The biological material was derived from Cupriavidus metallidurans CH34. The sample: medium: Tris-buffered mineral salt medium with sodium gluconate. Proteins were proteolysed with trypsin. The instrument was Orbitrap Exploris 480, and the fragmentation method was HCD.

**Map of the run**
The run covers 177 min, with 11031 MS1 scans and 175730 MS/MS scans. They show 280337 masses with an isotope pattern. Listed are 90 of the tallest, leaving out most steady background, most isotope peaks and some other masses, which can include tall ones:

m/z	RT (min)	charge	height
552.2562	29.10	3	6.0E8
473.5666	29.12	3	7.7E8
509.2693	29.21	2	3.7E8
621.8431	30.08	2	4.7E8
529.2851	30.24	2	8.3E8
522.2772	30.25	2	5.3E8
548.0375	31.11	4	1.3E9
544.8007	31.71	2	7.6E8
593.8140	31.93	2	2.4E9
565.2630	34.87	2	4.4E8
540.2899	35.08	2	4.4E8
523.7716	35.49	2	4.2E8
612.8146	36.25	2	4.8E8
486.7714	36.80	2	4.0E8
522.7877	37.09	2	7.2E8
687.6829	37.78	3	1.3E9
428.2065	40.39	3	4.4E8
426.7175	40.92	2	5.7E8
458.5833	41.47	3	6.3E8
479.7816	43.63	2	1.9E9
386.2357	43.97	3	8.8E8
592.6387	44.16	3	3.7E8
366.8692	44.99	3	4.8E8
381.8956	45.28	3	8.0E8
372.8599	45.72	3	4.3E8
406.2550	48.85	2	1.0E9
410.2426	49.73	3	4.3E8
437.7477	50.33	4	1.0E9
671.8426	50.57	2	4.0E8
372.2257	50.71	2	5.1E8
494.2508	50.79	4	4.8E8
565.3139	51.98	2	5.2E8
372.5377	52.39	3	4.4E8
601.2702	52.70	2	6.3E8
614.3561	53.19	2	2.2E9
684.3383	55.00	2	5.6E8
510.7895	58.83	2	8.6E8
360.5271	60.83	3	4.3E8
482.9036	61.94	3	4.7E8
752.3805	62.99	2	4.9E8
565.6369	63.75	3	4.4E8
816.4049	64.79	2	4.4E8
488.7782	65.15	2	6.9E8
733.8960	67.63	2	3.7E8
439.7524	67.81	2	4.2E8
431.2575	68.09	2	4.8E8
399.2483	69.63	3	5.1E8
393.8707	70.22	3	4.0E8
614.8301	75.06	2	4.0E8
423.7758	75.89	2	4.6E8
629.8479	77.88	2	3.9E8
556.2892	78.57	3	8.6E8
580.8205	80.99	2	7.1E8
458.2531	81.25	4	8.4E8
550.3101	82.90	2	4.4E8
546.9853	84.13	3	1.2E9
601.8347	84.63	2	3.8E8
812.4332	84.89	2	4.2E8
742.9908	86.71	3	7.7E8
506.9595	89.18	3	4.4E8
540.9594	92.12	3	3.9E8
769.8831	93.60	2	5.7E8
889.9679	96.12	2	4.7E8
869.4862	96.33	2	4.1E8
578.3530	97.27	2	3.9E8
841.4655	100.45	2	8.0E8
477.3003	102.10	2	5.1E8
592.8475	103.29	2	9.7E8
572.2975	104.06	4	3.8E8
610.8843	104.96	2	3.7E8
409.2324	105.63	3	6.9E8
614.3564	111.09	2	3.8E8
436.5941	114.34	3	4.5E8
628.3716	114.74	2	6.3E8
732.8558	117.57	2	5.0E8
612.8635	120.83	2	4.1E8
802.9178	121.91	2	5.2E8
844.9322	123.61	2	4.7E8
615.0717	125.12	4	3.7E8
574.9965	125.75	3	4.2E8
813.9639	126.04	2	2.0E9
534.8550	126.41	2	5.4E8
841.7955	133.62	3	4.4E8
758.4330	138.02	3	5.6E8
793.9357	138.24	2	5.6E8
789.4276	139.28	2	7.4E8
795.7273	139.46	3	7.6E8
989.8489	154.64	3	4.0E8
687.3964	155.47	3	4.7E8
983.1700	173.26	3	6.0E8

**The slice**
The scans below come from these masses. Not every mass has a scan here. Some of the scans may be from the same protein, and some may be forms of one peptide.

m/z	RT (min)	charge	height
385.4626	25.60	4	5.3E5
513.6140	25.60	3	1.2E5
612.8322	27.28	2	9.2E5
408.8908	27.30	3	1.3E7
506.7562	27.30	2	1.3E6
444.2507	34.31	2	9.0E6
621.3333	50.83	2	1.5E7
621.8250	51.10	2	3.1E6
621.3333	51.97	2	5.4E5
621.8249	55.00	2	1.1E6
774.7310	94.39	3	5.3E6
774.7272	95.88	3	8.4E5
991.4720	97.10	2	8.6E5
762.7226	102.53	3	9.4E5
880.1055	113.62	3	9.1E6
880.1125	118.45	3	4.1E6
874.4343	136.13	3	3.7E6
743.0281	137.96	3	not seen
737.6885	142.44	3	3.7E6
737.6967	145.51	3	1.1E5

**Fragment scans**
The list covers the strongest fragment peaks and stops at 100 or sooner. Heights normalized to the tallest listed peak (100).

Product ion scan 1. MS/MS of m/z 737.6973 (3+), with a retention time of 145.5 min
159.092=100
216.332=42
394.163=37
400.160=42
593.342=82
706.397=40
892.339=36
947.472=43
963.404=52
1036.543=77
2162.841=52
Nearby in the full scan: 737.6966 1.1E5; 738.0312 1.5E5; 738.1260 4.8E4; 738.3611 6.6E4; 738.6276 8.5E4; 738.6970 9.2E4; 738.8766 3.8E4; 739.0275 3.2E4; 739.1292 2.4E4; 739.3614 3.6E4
Peak annotations:
ion	m/z
y5	593.342
y9	1036.543
b7	892.339
b8 +A	963.404
b6-H2O 2+	394.163
W immonium	159.092
Leading candidate: MKDEDWSAVIDTNLTAVFR [0.60] / something unlisted [0.40]
Protein: 3-oxoacyl-[acyl-carrier-protein] reductase (fabG, Q1LKM1), if the peptide is right

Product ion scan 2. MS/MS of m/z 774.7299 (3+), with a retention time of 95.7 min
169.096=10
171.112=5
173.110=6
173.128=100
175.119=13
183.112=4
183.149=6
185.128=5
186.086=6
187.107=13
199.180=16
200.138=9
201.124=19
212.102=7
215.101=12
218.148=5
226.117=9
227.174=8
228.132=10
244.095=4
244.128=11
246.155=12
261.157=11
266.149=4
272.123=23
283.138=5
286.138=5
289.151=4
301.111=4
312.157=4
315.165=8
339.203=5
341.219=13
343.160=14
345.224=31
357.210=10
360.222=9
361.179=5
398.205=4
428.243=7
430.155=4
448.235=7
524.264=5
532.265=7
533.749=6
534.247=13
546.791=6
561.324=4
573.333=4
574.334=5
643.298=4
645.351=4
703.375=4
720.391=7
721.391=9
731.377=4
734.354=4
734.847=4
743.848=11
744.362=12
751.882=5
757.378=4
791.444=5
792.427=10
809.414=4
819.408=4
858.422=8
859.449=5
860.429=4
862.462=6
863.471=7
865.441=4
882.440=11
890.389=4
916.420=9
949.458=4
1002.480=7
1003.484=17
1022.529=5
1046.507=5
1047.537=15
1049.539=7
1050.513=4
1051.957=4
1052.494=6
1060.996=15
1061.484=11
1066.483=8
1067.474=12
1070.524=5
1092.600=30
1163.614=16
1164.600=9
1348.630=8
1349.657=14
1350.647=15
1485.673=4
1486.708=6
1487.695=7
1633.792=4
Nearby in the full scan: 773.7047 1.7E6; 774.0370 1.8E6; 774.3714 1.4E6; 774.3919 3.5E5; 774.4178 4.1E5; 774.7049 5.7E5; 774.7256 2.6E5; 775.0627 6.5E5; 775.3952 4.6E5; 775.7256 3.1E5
Peak annotations:
ion	m/z
y2 +AK	218.148
y4 +AA	360.222
y10	1066.483
y10 2+	533.749
b2 +II	227.174
b3 +N	341.219
y2-H2O	200.138
y2-NH3	201.124
a2	199.180
Leading candidate: IINITSVVGSTGNPGQM(ox)NYAAAK [0.60] / something unlisted [0.40]
Protein: 3-oxoacyl-[acyl-carrier-protein] reductase (fabG, Q1LKM1), if the peptide is right

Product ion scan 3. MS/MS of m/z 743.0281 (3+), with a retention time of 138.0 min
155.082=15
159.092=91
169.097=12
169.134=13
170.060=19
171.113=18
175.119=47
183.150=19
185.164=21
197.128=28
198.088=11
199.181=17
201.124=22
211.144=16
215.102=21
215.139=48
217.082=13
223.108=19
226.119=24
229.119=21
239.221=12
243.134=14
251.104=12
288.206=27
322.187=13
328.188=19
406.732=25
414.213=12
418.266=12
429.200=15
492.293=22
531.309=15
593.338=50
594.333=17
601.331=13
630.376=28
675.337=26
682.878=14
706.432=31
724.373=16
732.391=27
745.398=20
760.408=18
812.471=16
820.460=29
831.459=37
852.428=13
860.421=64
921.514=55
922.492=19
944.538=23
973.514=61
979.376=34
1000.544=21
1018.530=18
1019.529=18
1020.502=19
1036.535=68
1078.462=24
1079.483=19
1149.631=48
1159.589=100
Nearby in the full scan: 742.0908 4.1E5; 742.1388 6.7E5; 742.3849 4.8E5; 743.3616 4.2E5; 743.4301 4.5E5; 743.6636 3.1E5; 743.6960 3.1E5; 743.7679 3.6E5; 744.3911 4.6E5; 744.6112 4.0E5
Peak annotations:
ion	m/z
y1 +R	175.119
y2 +F	322.187
y4 +AV	492.293
y5 +T	593.338
y6 +L	706.432
y7 +N	820.460
y8 +T	921.514
y9 +D	1036.535
y10 +I	1149.631
b8	979.376
b9 +V	1078.462
y9-H2O	1018.530
y9-NH3	1019.529
internal VID	328.188
W immonium	159.092
Leading candidate: M(ox)KDEDWSAVIDTNLTAVFR [0.99]
Protein: 3-oxoacyl-[acyl-carrier-protein] reductase (fabG, Q1LKM1)

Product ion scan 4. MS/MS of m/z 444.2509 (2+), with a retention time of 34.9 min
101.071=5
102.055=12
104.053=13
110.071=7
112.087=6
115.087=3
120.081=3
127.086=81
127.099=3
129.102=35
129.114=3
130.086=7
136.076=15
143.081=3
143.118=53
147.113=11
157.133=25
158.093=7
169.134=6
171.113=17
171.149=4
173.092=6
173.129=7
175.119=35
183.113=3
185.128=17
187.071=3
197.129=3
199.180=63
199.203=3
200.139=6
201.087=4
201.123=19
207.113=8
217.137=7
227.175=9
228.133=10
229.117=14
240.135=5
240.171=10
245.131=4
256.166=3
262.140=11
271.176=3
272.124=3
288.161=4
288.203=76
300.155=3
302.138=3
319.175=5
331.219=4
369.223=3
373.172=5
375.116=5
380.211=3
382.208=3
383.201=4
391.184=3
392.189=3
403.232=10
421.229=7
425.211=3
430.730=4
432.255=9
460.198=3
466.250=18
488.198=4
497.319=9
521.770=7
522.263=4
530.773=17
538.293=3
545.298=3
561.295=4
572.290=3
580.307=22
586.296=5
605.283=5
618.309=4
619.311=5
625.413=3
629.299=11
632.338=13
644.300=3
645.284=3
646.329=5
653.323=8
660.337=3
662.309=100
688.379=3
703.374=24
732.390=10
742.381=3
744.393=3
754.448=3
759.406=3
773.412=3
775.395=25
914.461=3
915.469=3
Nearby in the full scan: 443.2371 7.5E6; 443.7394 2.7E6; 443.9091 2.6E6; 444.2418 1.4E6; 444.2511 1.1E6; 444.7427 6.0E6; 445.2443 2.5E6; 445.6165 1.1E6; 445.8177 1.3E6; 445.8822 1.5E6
Peak annotations:
ion	m/z
y1 +R	175.119
y3 +GS	319.175
y4 +I	432.255
y5 +E	561.295
y6 +A	632.338
y7 +A	703.374
b2 +AL	185.128
b3 +A	256.166
y1-NH3	158.093
a2	157.133
E immonium	102.055
R-NH3 immonium	112.087
R immonium	129.114
Leading candidate: ALAAEIGSR [0.90]
Protein: 3-oxoacyl-[acyl-carrier-protein] reductase (fabG, Q1LKM1)

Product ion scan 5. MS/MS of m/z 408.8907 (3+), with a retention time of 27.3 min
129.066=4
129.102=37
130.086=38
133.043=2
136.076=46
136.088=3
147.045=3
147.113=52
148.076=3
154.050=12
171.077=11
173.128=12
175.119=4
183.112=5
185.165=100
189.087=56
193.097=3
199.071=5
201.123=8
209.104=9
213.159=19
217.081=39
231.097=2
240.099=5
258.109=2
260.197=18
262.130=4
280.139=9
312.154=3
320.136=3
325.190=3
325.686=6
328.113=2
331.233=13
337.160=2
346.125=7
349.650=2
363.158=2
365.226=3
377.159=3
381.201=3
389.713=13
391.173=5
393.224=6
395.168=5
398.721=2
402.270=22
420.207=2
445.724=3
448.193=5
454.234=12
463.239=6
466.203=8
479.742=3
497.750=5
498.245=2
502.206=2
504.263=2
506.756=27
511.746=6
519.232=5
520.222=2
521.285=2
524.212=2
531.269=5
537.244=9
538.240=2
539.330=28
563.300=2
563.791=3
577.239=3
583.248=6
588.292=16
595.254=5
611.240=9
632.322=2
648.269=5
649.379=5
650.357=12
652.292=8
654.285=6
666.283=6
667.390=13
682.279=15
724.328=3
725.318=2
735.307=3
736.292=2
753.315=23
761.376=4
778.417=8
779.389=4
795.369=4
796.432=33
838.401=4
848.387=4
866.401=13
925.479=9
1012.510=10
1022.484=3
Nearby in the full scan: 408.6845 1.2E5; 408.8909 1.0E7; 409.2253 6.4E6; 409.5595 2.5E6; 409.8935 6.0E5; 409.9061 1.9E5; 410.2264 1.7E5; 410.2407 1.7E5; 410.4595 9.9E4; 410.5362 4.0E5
Peak annotations:
ion	m/z
y1 +K	147.113
y2 +L	260.197
y3 +A	331.233
y4 +A	402.270
y5 +H	539.330
y6 +Q	667.390
y7 +E	796.432
y7 2+	398.721
y8 +E	925.479
y8 2+	463.239
y9 +S	1012.510
y9 2+	506.756
y10 2+ +L	563.300
b2 +VL	213.159
y1-H2O	129.102
y1-NH3	130.086
y6-NH3	650.357
y6-NH3 2+	325.686
y7-H2O	778.417
y7-H2O 2+	389.713
y8-H2O 2+	454.234
y9-H2O 2+	497.750
y9-NH3 2+	498.245
b10-NH3 2+	531.269
a2	185.165
internal LS-CO	173.128
internal LS-H2O	183.112
internal SE-CO	189.087
internal SE-H2O	199.071
internal LS	201.123
internal HA	209.104
internal SE	217.081
internal EQ-H2O	240.099
internal EQ	258.109
internal HAA	280.139
internal SEE-H2O	328.113
internal QHA	337.160
internal SEE	346.125
internal EQH-H2O	377.159
internal HAAL	393.224
internal EQH	395.168
internal EQHA	466.203
internal EEQH	524.212
Leading candidate: VLSEEQHAALK [0.99]
Protein: 3-oxoacyl-[acyl-carrier-protein] reductase (fabG, Q1LKM1)

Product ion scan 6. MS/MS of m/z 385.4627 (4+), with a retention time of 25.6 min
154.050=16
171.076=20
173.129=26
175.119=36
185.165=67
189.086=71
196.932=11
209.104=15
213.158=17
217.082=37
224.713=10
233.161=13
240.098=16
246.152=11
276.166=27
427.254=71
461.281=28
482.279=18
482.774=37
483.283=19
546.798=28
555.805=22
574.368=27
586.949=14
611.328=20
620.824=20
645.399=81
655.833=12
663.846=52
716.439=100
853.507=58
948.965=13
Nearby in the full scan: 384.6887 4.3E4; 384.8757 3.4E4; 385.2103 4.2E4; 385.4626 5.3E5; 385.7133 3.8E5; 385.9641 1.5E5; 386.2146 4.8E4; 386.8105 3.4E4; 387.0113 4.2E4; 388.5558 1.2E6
Against scan 5, the neutral mass is about 314.17 Da heavier. The peaks in common include scan 5's b2. Moved by the same mass: that scan's y1 to 461.281 (y3 here), y2 to 574.368 (y4 here), y3 to 645.399 (y5 here), y4 to 716.439 (y6 here), y5 to 853.507 (y7 here).
Peak annotations:
ion	m/z
y1 +R	175.119
y2 +T	276.166
y3 +K(cam)	461.281
y4 +L	574.368
y5 +A	645.399
y6 +A	716.439
y7 +H	853.507
y7 2+	427.254
y9 2+ +EQ	555.805
y11 2+ +SE	663.846
b2 +VL	213.158
y8-H2O 2+	482.279
y8-NH3 2+	482.774
y9-H2O 2+	546.798
y10-H2O 2+	611.328
a2	185.165
internal SE-CO	189.086
internal HA	209.104
internal SE	217.082
Leading candidate: VLSEEQHAALK(cam)TR [0.90]
Protein: 3-oxoacyl-[acyl-carrier-protein] reductase (fabG, Q1LKM1)

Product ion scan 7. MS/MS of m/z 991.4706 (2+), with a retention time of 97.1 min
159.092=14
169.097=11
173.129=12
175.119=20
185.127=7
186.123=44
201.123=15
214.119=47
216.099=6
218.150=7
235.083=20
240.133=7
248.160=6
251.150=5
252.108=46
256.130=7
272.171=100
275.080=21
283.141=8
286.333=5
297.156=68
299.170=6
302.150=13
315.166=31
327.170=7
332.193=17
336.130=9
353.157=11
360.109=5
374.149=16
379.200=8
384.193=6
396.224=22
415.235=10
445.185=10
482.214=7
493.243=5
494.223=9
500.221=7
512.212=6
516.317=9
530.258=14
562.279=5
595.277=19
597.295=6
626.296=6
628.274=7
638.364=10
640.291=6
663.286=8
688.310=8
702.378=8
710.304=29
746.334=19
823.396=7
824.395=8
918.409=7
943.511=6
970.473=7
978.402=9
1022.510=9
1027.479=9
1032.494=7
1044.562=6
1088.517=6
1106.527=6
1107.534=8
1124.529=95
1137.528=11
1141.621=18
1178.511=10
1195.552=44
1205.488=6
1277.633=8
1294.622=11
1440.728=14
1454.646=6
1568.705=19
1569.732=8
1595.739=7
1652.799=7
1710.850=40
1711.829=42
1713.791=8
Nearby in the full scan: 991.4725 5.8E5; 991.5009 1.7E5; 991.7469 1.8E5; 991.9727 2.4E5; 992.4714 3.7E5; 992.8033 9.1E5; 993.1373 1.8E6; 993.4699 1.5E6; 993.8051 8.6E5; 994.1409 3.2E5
Peak annotations:
ion	m/z
y2 +TK	248.160
y3 +M	379.200
y4 +D	494.223
y5 +T	595.277
y6 +D	710.304
y7 +I	823.396
y9 +GF	1027.479
y10 +P	1124.529
y11 +A	1195.552
y12 +V	1294.622
y13 +C(cam)	1454.646
y14 +N	1568.705
b2 +NV	214.119
b3 +T	315.166
b6 +VNC(cam)	688.310
y10-H2O	1106.527
b3-H2O	297.156
b4-H2O	396.224
a2	186.123
internal PGF	302.150
internal VNC(cam)	374.149
internal PGFI	415.235
internal NC(cam)VA	445.185
internal PGFID	530.258
y10-H2O isotope	1107.534
Leading candidate: NVTVNC(cam)VAPGFIDTDMTK [0.99]
Protein: 3-oxoacyl-[acyl-carrier-protein] reductase (fabG, Q1LKM1)

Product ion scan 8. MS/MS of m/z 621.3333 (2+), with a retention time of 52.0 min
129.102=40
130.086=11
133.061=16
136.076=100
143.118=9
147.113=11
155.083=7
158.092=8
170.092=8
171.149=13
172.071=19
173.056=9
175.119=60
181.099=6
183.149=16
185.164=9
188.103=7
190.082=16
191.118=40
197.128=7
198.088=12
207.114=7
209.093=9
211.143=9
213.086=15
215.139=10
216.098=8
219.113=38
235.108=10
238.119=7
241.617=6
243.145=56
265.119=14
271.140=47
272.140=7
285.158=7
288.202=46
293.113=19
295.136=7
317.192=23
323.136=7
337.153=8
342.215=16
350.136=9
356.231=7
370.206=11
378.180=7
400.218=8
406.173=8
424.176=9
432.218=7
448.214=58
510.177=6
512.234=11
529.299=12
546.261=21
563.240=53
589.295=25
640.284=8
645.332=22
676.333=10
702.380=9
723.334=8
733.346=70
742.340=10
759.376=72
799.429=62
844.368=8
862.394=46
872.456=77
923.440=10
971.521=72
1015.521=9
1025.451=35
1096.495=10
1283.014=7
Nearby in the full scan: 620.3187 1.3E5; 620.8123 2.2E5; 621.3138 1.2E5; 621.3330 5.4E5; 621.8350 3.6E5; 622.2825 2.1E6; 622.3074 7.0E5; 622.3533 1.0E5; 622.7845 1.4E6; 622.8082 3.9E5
Peak annotations:
ion	m/z
y1 +R	175.119
y3 +AA	317.192
y4 +D	432.218
y5 +N	546.261
y6 +V	645.332
y7 +N	759.376
y8 +L	872.456
y9 +V	971.521
b3 +GGG	172.071
b4 +V	271.140
b5 +V	370.206
y1-NH3	158.092
y7-NH3	742.340
a4	243.145
a5	342.215
Leading candidate: GGGVVLNVNDAAR [0.99]
Protein: 3-oxoacyl-[acyl-carrier-protein] reductase (fabG, Q1LKM1)

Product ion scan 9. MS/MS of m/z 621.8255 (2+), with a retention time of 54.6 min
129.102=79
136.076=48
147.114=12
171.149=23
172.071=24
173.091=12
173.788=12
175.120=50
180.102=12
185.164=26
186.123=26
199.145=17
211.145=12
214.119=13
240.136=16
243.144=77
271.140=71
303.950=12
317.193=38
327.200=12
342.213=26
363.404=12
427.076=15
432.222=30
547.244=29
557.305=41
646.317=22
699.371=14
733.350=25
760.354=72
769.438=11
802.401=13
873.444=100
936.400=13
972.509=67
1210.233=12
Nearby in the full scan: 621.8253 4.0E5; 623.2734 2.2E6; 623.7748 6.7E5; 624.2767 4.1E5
Relative to scan 8, the neutral mass is about 0.98 Da heavier. Shared peaks include that scan's b3, b4, y1, y3 and y4. Moved by the same mass: scan 8's y5 to 547.244, y6 to 646.317, y7 to 760.354, y8 to 873.444, y9 to 972.509.
Peak annotations:
ion	m/z
y1 +R	175.120
y3 +AA	317.193
y4 +D	432.222
y5 +N(deam)	547.244
y6 +V	646.317
y7 +N	760.354
y8 +L	873.444
y9 +V	972.509
b3 +GGG	172.071
b4 +V	271.140
a4	243.144
internal VV-CO	171.149
internal NV-CO	186.123
internal VV	199.145
internal NV	214.119
Leading candidate: GGGVVLNVN(deam)DAAR [0.99]
Protein: 3-oxoacyl-[acyl-carrier-protein] reductase (fabG, Q1LKM1)

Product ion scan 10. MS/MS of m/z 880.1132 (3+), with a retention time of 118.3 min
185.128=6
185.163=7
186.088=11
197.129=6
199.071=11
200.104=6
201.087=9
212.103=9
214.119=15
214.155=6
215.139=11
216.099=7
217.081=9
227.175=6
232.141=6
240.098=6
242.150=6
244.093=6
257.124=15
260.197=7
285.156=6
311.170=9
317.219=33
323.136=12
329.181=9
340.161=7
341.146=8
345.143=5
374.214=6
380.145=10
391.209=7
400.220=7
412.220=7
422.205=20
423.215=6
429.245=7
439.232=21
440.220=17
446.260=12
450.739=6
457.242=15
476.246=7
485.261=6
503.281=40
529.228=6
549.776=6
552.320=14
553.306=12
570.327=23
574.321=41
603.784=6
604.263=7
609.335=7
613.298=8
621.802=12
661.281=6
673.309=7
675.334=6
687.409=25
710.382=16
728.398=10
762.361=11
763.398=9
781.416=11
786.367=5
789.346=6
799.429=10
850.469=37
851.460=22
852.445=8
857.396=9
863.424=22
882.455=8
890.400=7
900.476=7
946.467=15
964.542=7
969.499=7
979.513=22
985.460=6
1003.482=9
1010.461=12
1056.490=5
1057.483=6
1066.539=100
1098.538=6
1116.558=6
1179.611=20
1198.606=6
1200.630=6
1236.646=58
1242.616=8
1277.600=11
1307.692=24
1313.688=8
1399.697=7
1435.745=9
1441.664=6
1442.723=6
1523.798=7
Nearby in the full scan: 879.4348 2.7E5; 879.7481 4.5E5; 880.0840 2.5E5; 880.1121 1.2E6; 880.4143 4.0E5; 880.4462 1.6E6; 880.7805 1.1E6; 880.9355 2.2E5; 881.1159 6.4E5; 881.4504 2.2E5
Peak annotations:
ion	m/z
y2 +LK	260.197
y3 +G	317.219
y4 +E	446.260
y5 +G	503.281
y6 +A	574.321
y7 +L	687.409
y8 +Y	850.469
y9 +E	979.513
y10 +S	1066.539
y11 +I	1179.611
y12 +G	1236.646
y13 +A	1307.692
y15 +GA	1435.745
b2 +QG	186.088
b3 +A	257.124
b5 +TV	457.242
b6 +I	570.327
b8 +GT	728.398
b9 +A	799.429
b10 +T	900.476
b12 +SE	1116.558
b3-NH3	240.098
b4-H2O	340.161
b4-NH3	341.146
b5-H2O	439.232
b5-NH3	440.220
b6-H2O	552.320
b6-NH3	553.306
b7-H2O	609.335
b8-H2O	710.382
b9-H2O	781.416
b10-H2O	882.455
b11-H2O	969.499
b12-H2O	1098.538
b14-H2O	1242.616
a5	429.245
internal LA	185.128
internal SE-H2O	199.071
internal GAA	200.104
internal SGA	216.099
internal SE	217.081
internal AGI	242.150
internal GEG	244.093
internal GATV	329.181
internal ESGA	345.143
internal SEY	380.145
Leading candidate: QGATVIGTATSESGAAGISEYLAGEGLK [0.99]
Protein: 3-oxoacyl-[acyl-carrier-protein] reductase (fabG, Q1LKM1)

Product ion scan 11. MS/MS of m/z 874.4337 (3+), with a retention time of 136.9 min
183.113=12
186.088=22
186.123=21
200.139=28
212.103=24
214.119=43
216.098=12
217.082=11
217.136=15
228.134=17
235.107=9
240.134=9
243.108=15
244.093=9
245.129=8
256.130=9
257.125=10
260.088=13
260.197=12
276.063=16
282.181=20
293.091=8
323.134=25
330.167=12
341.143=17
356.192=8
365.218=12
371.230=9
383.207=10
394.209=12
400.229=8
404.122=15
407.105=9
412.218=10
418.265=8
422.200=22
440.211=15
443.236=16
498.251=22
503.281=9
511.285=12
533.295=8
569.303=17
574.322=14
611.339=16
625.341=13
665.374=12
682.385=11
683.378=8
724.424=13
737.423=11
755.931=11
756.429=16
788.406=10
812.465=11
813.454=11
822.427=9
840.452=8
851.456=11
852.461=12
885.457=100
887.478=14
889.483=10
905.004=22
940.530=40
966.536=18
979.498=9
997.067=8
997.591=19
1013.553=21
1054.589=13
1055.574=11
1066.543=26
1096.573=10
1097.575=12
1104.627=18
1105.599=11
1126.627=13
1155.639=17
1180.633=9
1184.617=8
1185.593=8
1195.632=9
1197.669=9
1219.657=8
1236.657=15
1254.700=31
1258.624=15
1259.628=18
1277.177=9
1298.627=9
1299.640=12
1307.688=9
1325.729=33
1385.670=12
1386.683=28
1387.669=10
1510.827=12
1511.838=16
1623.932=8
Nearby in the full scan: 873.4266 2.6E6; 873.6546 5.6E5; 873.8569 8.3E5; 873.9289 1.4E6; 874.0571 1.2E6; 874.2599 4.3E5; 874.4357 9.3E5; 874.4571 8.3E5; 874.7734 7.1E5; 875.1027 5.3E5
Compared with scan 10, the neutral mass is about 17.04 Da lighter. Shared peaks include scan 10's y2, y5, y6, y9, y10, y12 and y13. Shifted by that mass: scan 10's b5 to 440.211.
Peak annotations:
ion	m/z
y2 +LK	260.197
y5 +GEG	503.281
y6 +A	574.322
y9 +EYL	979.498
y10 +S	1066.543
y12 +GI	1236.657
y13 +A	1307.688
b4	341.143
b5 +V	440.211
b16	1385.670
b4-H2O	323.134
b5-H2O	422.200
a3	212.103
a5	412.218
Leading candidate: (pyro)-QGATVIGTATSESGAAGISEYLAGEGLK [0.90]
Protein: 3-oxoacyl-[acyl-carrier-protein] reductase (fabG, Q1LKM1)

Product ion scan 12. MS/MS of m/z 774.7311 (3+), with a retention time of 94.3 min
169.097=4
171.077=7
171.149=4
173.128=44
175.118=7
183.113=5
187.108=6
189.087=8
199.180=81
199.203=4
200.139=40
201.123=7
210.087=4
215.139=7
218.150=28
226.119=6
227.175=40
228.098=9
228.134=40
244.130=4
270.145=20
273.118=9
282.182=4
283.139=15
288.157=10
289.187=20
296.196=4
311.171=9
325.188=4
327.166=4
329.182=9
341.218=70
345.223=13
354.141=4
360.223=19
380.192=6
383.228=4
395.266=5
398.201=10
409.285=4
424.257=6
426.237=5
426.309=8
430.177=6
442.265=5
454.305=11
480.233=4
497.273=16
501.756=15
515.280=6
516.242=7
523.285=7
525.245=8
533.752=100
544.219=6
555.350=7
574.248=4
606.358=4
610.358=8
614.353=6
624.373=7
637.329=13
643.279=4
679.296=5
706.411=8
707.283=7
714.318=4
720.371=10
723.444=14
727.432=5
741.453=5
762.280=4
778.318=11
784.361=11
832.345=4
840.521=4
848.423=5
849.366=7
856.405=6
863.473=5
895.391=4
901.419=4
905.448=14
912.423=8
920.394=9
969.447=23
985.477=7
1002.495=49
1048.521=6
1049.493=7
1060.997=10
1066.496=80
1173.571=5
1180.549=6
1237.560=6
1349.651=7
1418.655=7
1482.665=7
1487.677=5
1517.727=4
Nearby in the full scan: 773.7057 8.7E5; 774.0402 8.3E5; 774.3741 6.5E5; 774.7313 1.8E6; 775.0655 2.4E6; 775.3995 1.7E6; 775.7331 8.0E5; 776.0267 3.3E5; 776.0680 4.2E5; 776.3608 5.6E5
Peak annotations:
ion	m/z
y2 +AK	218.150
y3 +A	289.187
y4 +A	360.223
y5 +Y	523.285
y6 +N	637.329
y7 +M(ox)	784.361
y8 +Q	912.423
y9 +G	969.447
y10 +P	1066.496
y10 2+	533.752
y11 +N	1180.549
y12 +G	1237.560
y15 +GST	1482.665
b2 +II	227.175
b3 +N	341.218
b4 +I	454.305
b5 +T	555.350
b7 +SV	741.453
b8 +V	840.521
y2-H2O	200.139
y2-NH3	201.123
y7-CH4SO	720.371
y8-CH4SO	848.423
y8-NH3	895.391
y9-CH4SO	905.448
y10-CH4SO	1002.495
y10-CH4SO 2+	501.756
y10-NH3 2+	525.245
y12-CH4SO	1173.571
y16-CH4SO	1517.727
b6-H2O	624.373
b7-H2O	723.444
a2	199.180
a4	426.309
internal SV-H2O	169.097
internal TS-H2O	171.077
internal SV	187.108
internal TS	189.087
internal IT	215.139
internal VGS-H2O	226.119
internal IN	228.134
internal VGS	244.130
internal TSV-H2O	270.145
internal TGN	273.118
internal PGQ	283.139
internal TSV	288.157
internal NIT-H2O	311.171
internal NIT	329.182
internal PGQM(ox)	430.177
internal INIT	442.265
internal PGQM(ox)N	544.219
internal PGQM(ox)NY	707.283
Leading candidate: IINITSVVGSTGNPGQM(ox)NYAAAK [0.99]
Protein: 3-oxoacyl-[acyl-carrier-protein] reductase (fabG, Q1LKM1)

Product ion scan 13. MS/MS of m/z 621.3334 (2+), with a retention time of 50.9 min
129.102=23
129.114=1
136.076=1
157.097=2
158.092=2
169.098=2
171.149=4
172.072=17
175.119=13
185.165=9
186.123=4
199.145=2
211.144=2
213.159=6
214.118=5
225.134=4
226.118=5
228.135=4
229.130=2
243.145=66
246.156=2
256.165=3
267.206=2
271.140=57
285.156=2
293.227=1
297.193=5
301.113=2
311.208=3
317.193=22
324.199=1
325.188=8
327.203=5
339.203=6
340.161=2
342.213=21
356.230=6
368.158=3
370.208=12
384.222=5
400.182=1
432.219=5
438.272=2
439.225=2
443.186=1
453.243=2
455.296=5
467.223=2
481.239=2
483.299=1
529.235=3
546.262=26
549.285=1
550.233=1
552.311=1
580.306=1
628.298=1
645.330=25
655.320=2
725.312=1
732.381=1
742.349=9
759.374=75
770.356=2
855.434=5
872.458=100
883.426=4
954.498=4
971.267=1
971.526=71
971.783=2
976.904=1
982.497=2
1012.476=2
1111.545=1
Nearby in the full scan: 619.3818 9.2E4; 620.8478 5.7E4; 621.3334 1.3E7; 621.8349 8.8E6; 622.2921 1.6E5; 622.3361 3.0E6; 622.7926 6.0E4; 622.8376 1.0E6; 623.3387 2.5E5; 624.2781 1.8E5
The same precursor as scan 8. Recurring here: scan 8's y1, y3, y4, y5, y6, y7, y8 and y9.
Peak annotations:
ion	m/z
y1 +R	175.119
y2 +A	246.156
y3 +A	317.193
y4 +D	432.219
y5 +N	546.262
y6 +V	645.330
y7 +N	759.374
y8 +L	872.458
y9 +V	971.526
b3 +GGG	172.072
b4 +V	271.140
b5 +V	370.208
y1-NH3	158.092
y2-NH3	229.130
y5-NH3	529.235
y6-NH3	628.298
y7-NH3	742.349
y8-NH3	855.434
y9-NH3	954.498
b7-NH3	580.306
a4	243.145
a5	342.213
internal GV-CO	129.102
internal GV	157.097
internal VV-CO	171.149
internal VL-CO	185.165
internal NV-CO	186.123
internal VV	199.145
internal VL	213.159
internal NV	214.118
internal LN	228.135
internal GVV	256.165
internal NDA	301.113
internal VLN	327.203
internal VNDA	400.182
internal NVND	443.186
R immonium	129.114
Leading candidate: GGGVVLNVNDAAR [0.99]
Protein: 3-oxoacyl-[acyl-carrier-protein] reductase (fabG, Q1LKM1)

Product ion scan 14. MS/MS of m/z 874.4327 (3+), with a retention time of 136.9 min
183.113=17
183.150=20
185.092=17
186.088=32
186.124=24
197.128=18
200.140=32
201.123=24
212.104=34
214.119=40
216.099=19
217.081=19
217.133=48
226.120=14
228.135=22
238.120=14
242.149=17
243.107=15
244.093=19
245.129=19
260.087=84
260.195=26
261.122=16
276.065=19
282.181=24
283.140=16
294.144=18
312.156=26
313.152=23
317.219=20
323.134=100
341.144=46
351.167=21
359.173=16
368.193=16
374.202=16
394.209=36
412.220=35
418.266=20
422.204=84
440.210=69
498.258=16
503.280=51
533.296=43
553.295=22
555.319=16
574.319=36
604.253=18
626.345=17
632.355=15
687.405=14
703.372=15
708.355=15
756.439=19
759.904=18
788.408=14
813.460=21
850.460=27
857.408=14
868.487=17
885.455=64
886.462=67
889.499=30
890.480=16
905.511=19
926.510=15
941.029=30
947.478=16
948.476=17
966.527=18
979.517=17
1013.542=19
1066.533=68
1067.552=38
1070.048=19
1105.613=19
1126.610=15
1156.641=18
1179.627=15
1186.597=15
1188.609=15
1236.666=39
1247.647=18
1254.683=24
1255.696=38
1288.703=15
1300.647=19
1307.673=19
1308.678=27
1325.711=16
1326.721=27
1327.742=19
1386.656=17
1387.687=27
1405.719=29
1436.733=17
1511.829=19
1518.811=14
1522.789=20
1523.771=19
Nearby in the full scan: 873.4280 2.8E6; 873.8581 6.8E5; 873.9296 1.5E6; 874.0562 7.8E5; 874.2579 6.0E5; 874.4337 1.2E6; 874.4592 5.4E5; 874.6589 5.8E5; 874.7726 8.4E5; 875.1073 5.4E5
Same precursor as scan 11 and at about the same time. Recurring here: that scan's b5, y2, y5, y6, y9, y10, y12 and y13.
Peak annotations:
ion	m/z
y2 +LK	260.195
y3 +G	317.219
y5 +GE	503.280
y6 +A	574.319
y7 +L	687.405
y8 +Y	850.460
y9 +E	979.517
y10 +S	1066.533
y11 +I	1179.627
y12 +G	1236.666
y13 +A	1307.673
y16 +SGA	1522.789
b4	341.144
b5 +V	440.210
b6 +I	553.295
b4-H2O	323.134
b5-H2O	422.204
a3	212.104
a5	412.220
internal SGA	216.099
internal AGI	242.149
internal GEG	244.093
y13 isotope	1308.678
Leading candidate: (pyro)-QGATVIGTATSESGAAGISEYLAGEGLK [0.99]
Protein: 3-oxoacyl-[acyl-carrier-protein] reductase (fabG, Q1LKM1)

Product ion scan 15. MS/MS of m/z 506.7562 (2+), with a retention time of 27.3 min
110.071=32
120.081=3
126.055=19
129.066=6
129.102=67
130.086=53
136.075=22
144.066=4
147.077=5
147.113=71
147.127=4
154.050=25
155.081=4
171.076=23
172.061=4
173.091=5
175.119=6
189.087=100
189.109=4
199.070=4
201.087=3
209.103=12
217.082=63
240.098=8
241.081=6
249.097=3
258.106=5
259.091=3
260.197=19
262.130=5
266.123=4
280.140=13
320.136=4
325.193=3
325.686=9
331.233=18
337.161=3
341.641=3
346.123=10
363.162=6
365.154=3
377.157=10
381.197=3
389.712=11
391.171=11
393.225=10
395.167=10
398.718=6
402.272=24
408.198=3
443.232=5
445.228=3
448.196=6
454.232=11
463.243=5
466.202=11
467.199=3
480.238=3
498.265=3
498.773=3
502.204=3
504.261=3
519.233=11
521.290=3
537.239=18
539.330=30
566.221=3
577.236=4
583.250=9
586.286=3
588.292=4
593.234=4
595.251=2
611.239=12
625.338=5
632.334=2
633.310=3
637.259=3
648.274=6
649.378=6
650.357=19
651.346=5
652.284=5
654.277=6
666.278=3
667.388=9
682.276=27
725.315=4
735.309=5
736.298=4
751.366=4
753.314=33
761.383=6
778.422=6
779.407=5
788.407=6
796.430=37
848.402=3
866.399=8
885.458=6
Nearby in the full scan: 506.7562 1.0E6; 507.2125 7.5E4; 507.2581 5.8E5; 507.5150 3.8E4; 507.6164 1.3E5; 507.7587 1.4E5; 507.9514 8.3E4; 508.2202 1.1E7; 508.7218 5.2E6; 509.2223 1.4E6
Against scan 5, this peptide measures about 212.15 Da lighter. The two peak together, so the shorter may have broken off the longer in the ion source. The peaks in common include that scan's y2, y3, y4, y5, y6, y7, y7 2+ and y8 2+.
Peak annotations:
ion	m/z
y1 +K	147.113
y2 +L	260.197
y3 +A	331.233
y4 +A	402.272
y5 +H	539.330
y6 +Q	667.388
y7 +E	796.430
y7 2+	398.718
y8 2+ +E	463.243
b2 +SE	217.082
b3 +E	346.123
b5 +QH	611.239
b6 +A	682.276
b6 2+	341.641
b7 +A	753.314
b7 2+	377.157
b8 +L	866.399
y1-H2O	129.102
y1-NH3	130.086
y6-NH3	650.357
y6-NH3 2+	325.686
y7-H2O	778.422
y7-NH3	779.407
y7-H2O 2+	389.712
y8-H2O 2+	454.232
b2-H2O	199.070
b5-H2O	593.234
b7-H2O	735.309
a2	189.087
a5	583.250
a7	725.315
internal HA	209.103
internal EQ-H2O	240.098
internal EE-H2O	241.081
internal EQ	258.106
internal EE	259.091
internal QH	266.123
internal HAA	280.140
internal QHA	337.161
internal HAAL	393.225
internal EQH	395.167
internal QHAA	408.198
internal EQHA	466.202
H immonium	110.071
Leading candidate: SEEQHAALK [0.99]
Protein: 3-oxoacyl-[acyl-carrier-protein] reductase (fabG, Q1LKM1)

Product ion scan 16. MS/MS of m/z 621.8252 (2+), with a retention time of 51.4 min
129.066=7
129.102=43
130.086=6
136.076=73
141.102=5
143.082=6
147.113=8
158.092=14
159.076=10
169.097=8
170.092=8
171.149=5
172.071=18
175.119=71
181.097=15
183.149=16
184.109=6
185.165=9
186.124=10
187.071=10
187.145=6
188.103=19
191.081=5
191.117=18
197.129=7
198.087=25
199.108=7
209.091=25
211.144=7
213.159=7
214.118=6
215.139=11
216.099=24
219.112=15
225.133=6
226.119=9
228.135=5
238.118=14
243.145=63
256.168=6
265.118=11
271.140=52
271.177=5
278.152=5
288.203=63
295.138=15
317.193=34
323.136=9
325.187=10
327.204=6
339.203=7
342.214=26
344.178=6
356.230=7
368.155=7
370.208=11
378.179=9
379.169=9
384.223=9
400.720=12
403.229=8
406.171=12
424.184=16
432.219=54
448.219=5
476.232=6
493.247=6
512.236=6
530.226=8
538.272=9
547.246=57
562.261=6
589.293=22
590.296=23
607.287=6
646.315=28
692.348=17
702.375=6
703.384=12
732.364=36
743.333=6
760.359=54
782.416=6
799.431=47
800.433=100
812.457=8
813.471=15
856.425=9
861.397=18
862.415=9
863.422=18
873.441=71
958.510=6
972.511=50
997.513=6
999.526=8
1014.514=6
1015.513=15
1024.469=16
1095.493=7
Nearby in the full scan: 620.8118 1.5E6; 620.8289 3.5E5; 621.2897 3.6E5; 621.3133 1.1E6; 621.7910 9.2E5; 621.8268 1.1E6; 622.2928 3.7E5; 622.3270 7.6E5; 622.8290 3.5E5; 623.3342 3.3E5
The same precursor as scan 9, but 3 min earlier. Recurring here: scan 9's y1, y3, y4, y5, y6, y7, y8 and y9.
Peak annotations:
ion	m/z
y1 +R	175.119
y3 +AA	317.193
y4 +D	432.219
y5 +N(deam)	547.246
y6 +V	646.315
y7 +N	760.359
y8 +L	873.441
y9 +V	972.511
b3 +GGG	172.071
b4 +V	271.140
b5 +V	370.208
y1-NH3	158.092
y5-NH3	530.226
y7-NH3	743.333
a4	243.145
a5	342.214
internal GGV	214.118
internal GVV	256.168
internal VLN	327.204
Leading candidate: GGGVVLNVN(deam)DAAR [0.99]
Protein: 3-oxoacyl-[acyl-carrier-protein] reductase (fabG, Q1LKM1)

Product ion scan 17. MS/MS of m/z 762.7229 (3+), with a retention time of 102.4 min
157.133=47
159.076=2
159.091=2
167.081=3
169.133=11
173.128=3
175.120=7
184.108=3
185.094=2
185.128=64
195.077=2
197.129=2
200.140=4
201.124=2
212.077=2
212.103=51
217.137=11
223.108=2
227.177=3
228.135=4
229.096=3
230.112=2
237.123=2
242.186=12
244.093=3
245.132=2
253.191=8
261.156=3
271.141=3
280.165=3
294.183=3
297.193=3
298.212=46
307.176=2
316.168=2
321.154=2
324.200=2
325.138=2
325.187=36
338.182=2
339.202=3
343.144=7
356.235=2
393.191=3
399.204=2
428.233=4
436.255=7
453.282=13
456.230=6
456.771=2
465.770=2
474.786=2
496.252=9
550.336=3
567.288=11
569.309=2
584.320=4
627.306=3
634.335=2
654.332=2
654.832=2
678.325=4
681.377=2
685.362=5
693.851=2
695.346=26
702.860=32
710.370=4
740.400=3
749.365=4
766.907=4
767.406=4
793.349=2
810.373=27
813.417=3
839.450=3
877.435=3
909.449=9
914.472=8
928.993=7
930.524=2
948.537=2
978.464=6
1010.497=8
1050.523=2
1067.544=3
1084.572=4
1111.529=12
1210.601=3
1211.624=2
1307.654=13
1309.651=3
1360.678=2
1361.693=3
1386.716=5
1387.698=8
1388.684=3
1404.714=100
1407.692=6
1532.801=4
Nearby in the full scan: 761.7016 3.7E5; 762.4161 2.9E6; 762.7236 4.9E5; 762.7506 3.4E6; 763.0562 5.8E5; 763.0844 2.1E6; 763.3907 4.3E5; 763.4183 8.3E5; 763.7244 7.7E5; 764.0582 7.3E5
Peak annotations:
ion	m/z
y1 +R	175.120
y3 +AM(ox)	393.191
y5 +QL	634.335
y6 +D	749.365
y7 +Q	877.435
y8 +T	978.464
b3 +AN(deam)G	244.093
b7	627.306
b8 +L	740.400
b9 +V	839.450
b11 +NN	1067.544
y4-NH3 2+	245.132
y6-CH4SO	685.362
y7-CH4SO	813.417
y8-CH4SO	914.472
y10-CH4SO	1084.572
b11-NH3	1050.523
a2	159.076
Leading candidate: AN(deam)GGLNVLVNNAGITQDQLAM(ox)R [0.55] / something unlisted [0.45]
Protein: 3-oxoacyl-[acyl-carrier-protein] reductase (fabG, Q1LKM1), if the peptide is right

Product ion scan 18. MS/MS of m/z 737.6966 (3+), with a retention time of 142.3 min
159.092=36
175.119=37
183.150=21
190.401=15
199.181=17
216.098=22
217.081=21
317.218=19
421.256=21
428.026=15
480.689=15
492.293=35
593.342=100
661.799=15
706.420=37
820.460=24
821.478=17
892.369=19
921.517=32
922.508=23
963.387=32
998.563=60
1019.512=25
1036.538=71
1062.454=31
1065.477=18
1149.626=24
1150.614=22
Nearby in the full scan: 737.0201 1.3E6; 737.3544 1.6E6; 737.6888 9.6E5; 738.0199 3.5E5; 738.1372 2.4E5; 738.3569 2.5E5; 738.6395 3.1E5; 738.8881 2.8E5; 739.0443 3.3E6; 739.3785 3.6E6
Relative to scan 3, this peptide measures about 15.99 Da lighter. Recurring here: scan 3's y1, y4, y5, y6, y7, y8, y9 and y10. Shifted by that mass: scan 3's b8 to 963.387, b9 to 1062.454.
Peak annotations:
ion	m/z
y1 +R	175.119
y3 +VF	421.256
y4 +A	492.293
y5 +T	593.342
y6 +L	706.420
y7 +N	820.460
y8 +T	921.517
y9 +D	1036.538
y10 +I	1149.626
b8	963.387
b9 +V	1062.454
y9-NH3	1019.512
internal TN	216.098
internal DT	217.081
W immonium	159.092
Leading candidate: MKDEDWSAVIDTNLTAVFR [0.99]
Protein: 3-oxoacyl-[acyl-carrier-protein] reductase (fabG, Q1LKM1)

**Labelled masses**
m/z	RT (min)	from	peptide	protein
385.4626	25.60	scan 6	VLSEEQHAALK(cam)TR	fabG
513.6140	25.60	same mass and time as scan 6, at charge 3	VLSEEQHAALK(cam)TR	fabG
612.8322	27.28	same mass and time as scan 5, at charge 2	VLSEEQHAALK	fabG
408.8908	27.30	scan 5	VLSEEQHAALK	fabG
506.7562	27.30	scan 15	SEEQHAALK	fabG
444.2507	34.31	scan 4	ALAAEIGSR	fabG
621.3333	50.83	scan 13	GGGVVLNVNDAAR	fabG
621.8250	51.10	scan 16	GGGVVLNVN(deam)DAAR	fabG
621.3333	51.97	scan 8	GGGVVLNVNDAAR	fabG
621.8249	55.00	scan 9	GGGVVLNVN(deam)DAAR	fabG
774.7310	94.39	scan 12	IINITSVVGSTGNPGQM(ox)NYAAAK	fabG
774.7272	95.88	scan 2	IINITSVVGSTGNPGQM(ox)NYAAAK (uncertain)	fabG, if the peptide is right
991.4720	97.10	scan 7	NVTVNC(cam)VAPGFIDTDMTK	fabG
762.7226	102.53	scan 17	AN(deam)GGLNVLVNNAGITQDQLAM(ox)R (uncertain)	fabG, if the peptide is right
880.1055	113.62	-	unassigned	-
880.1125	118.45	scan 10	QGATVIGTATSESGAAGISEYLAGEGLK	fabG
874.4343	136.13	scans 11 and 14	(pyro)-QGATVIGTATSESGAAGISEYLAGEGLK	fabG
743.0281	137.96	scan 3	M(ox)KDEDWSAVIDTNLTAVFR	fabG
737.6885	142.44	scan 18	MKDEDWSAVIDTNLTAVFR	fabG
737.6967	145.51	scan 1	MKDEDWSAVIDTNLTAVFR (uncertain)	fabG, if the peptide is right

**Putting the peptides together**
- Scans 3, 4, 5, 6, 7, 8, 9, 10, 11, 12, 13, 14, 15, 16 and 18: 9 peptides of 3-oxoacyl-[acyl-carrier-protein] reductase (fabG, Q1LKM1). These scans cover residues 30-70, 103-121, 138-160 and 169-208 of its 249 residues. Scans 1, 2 and 17 may belong here too.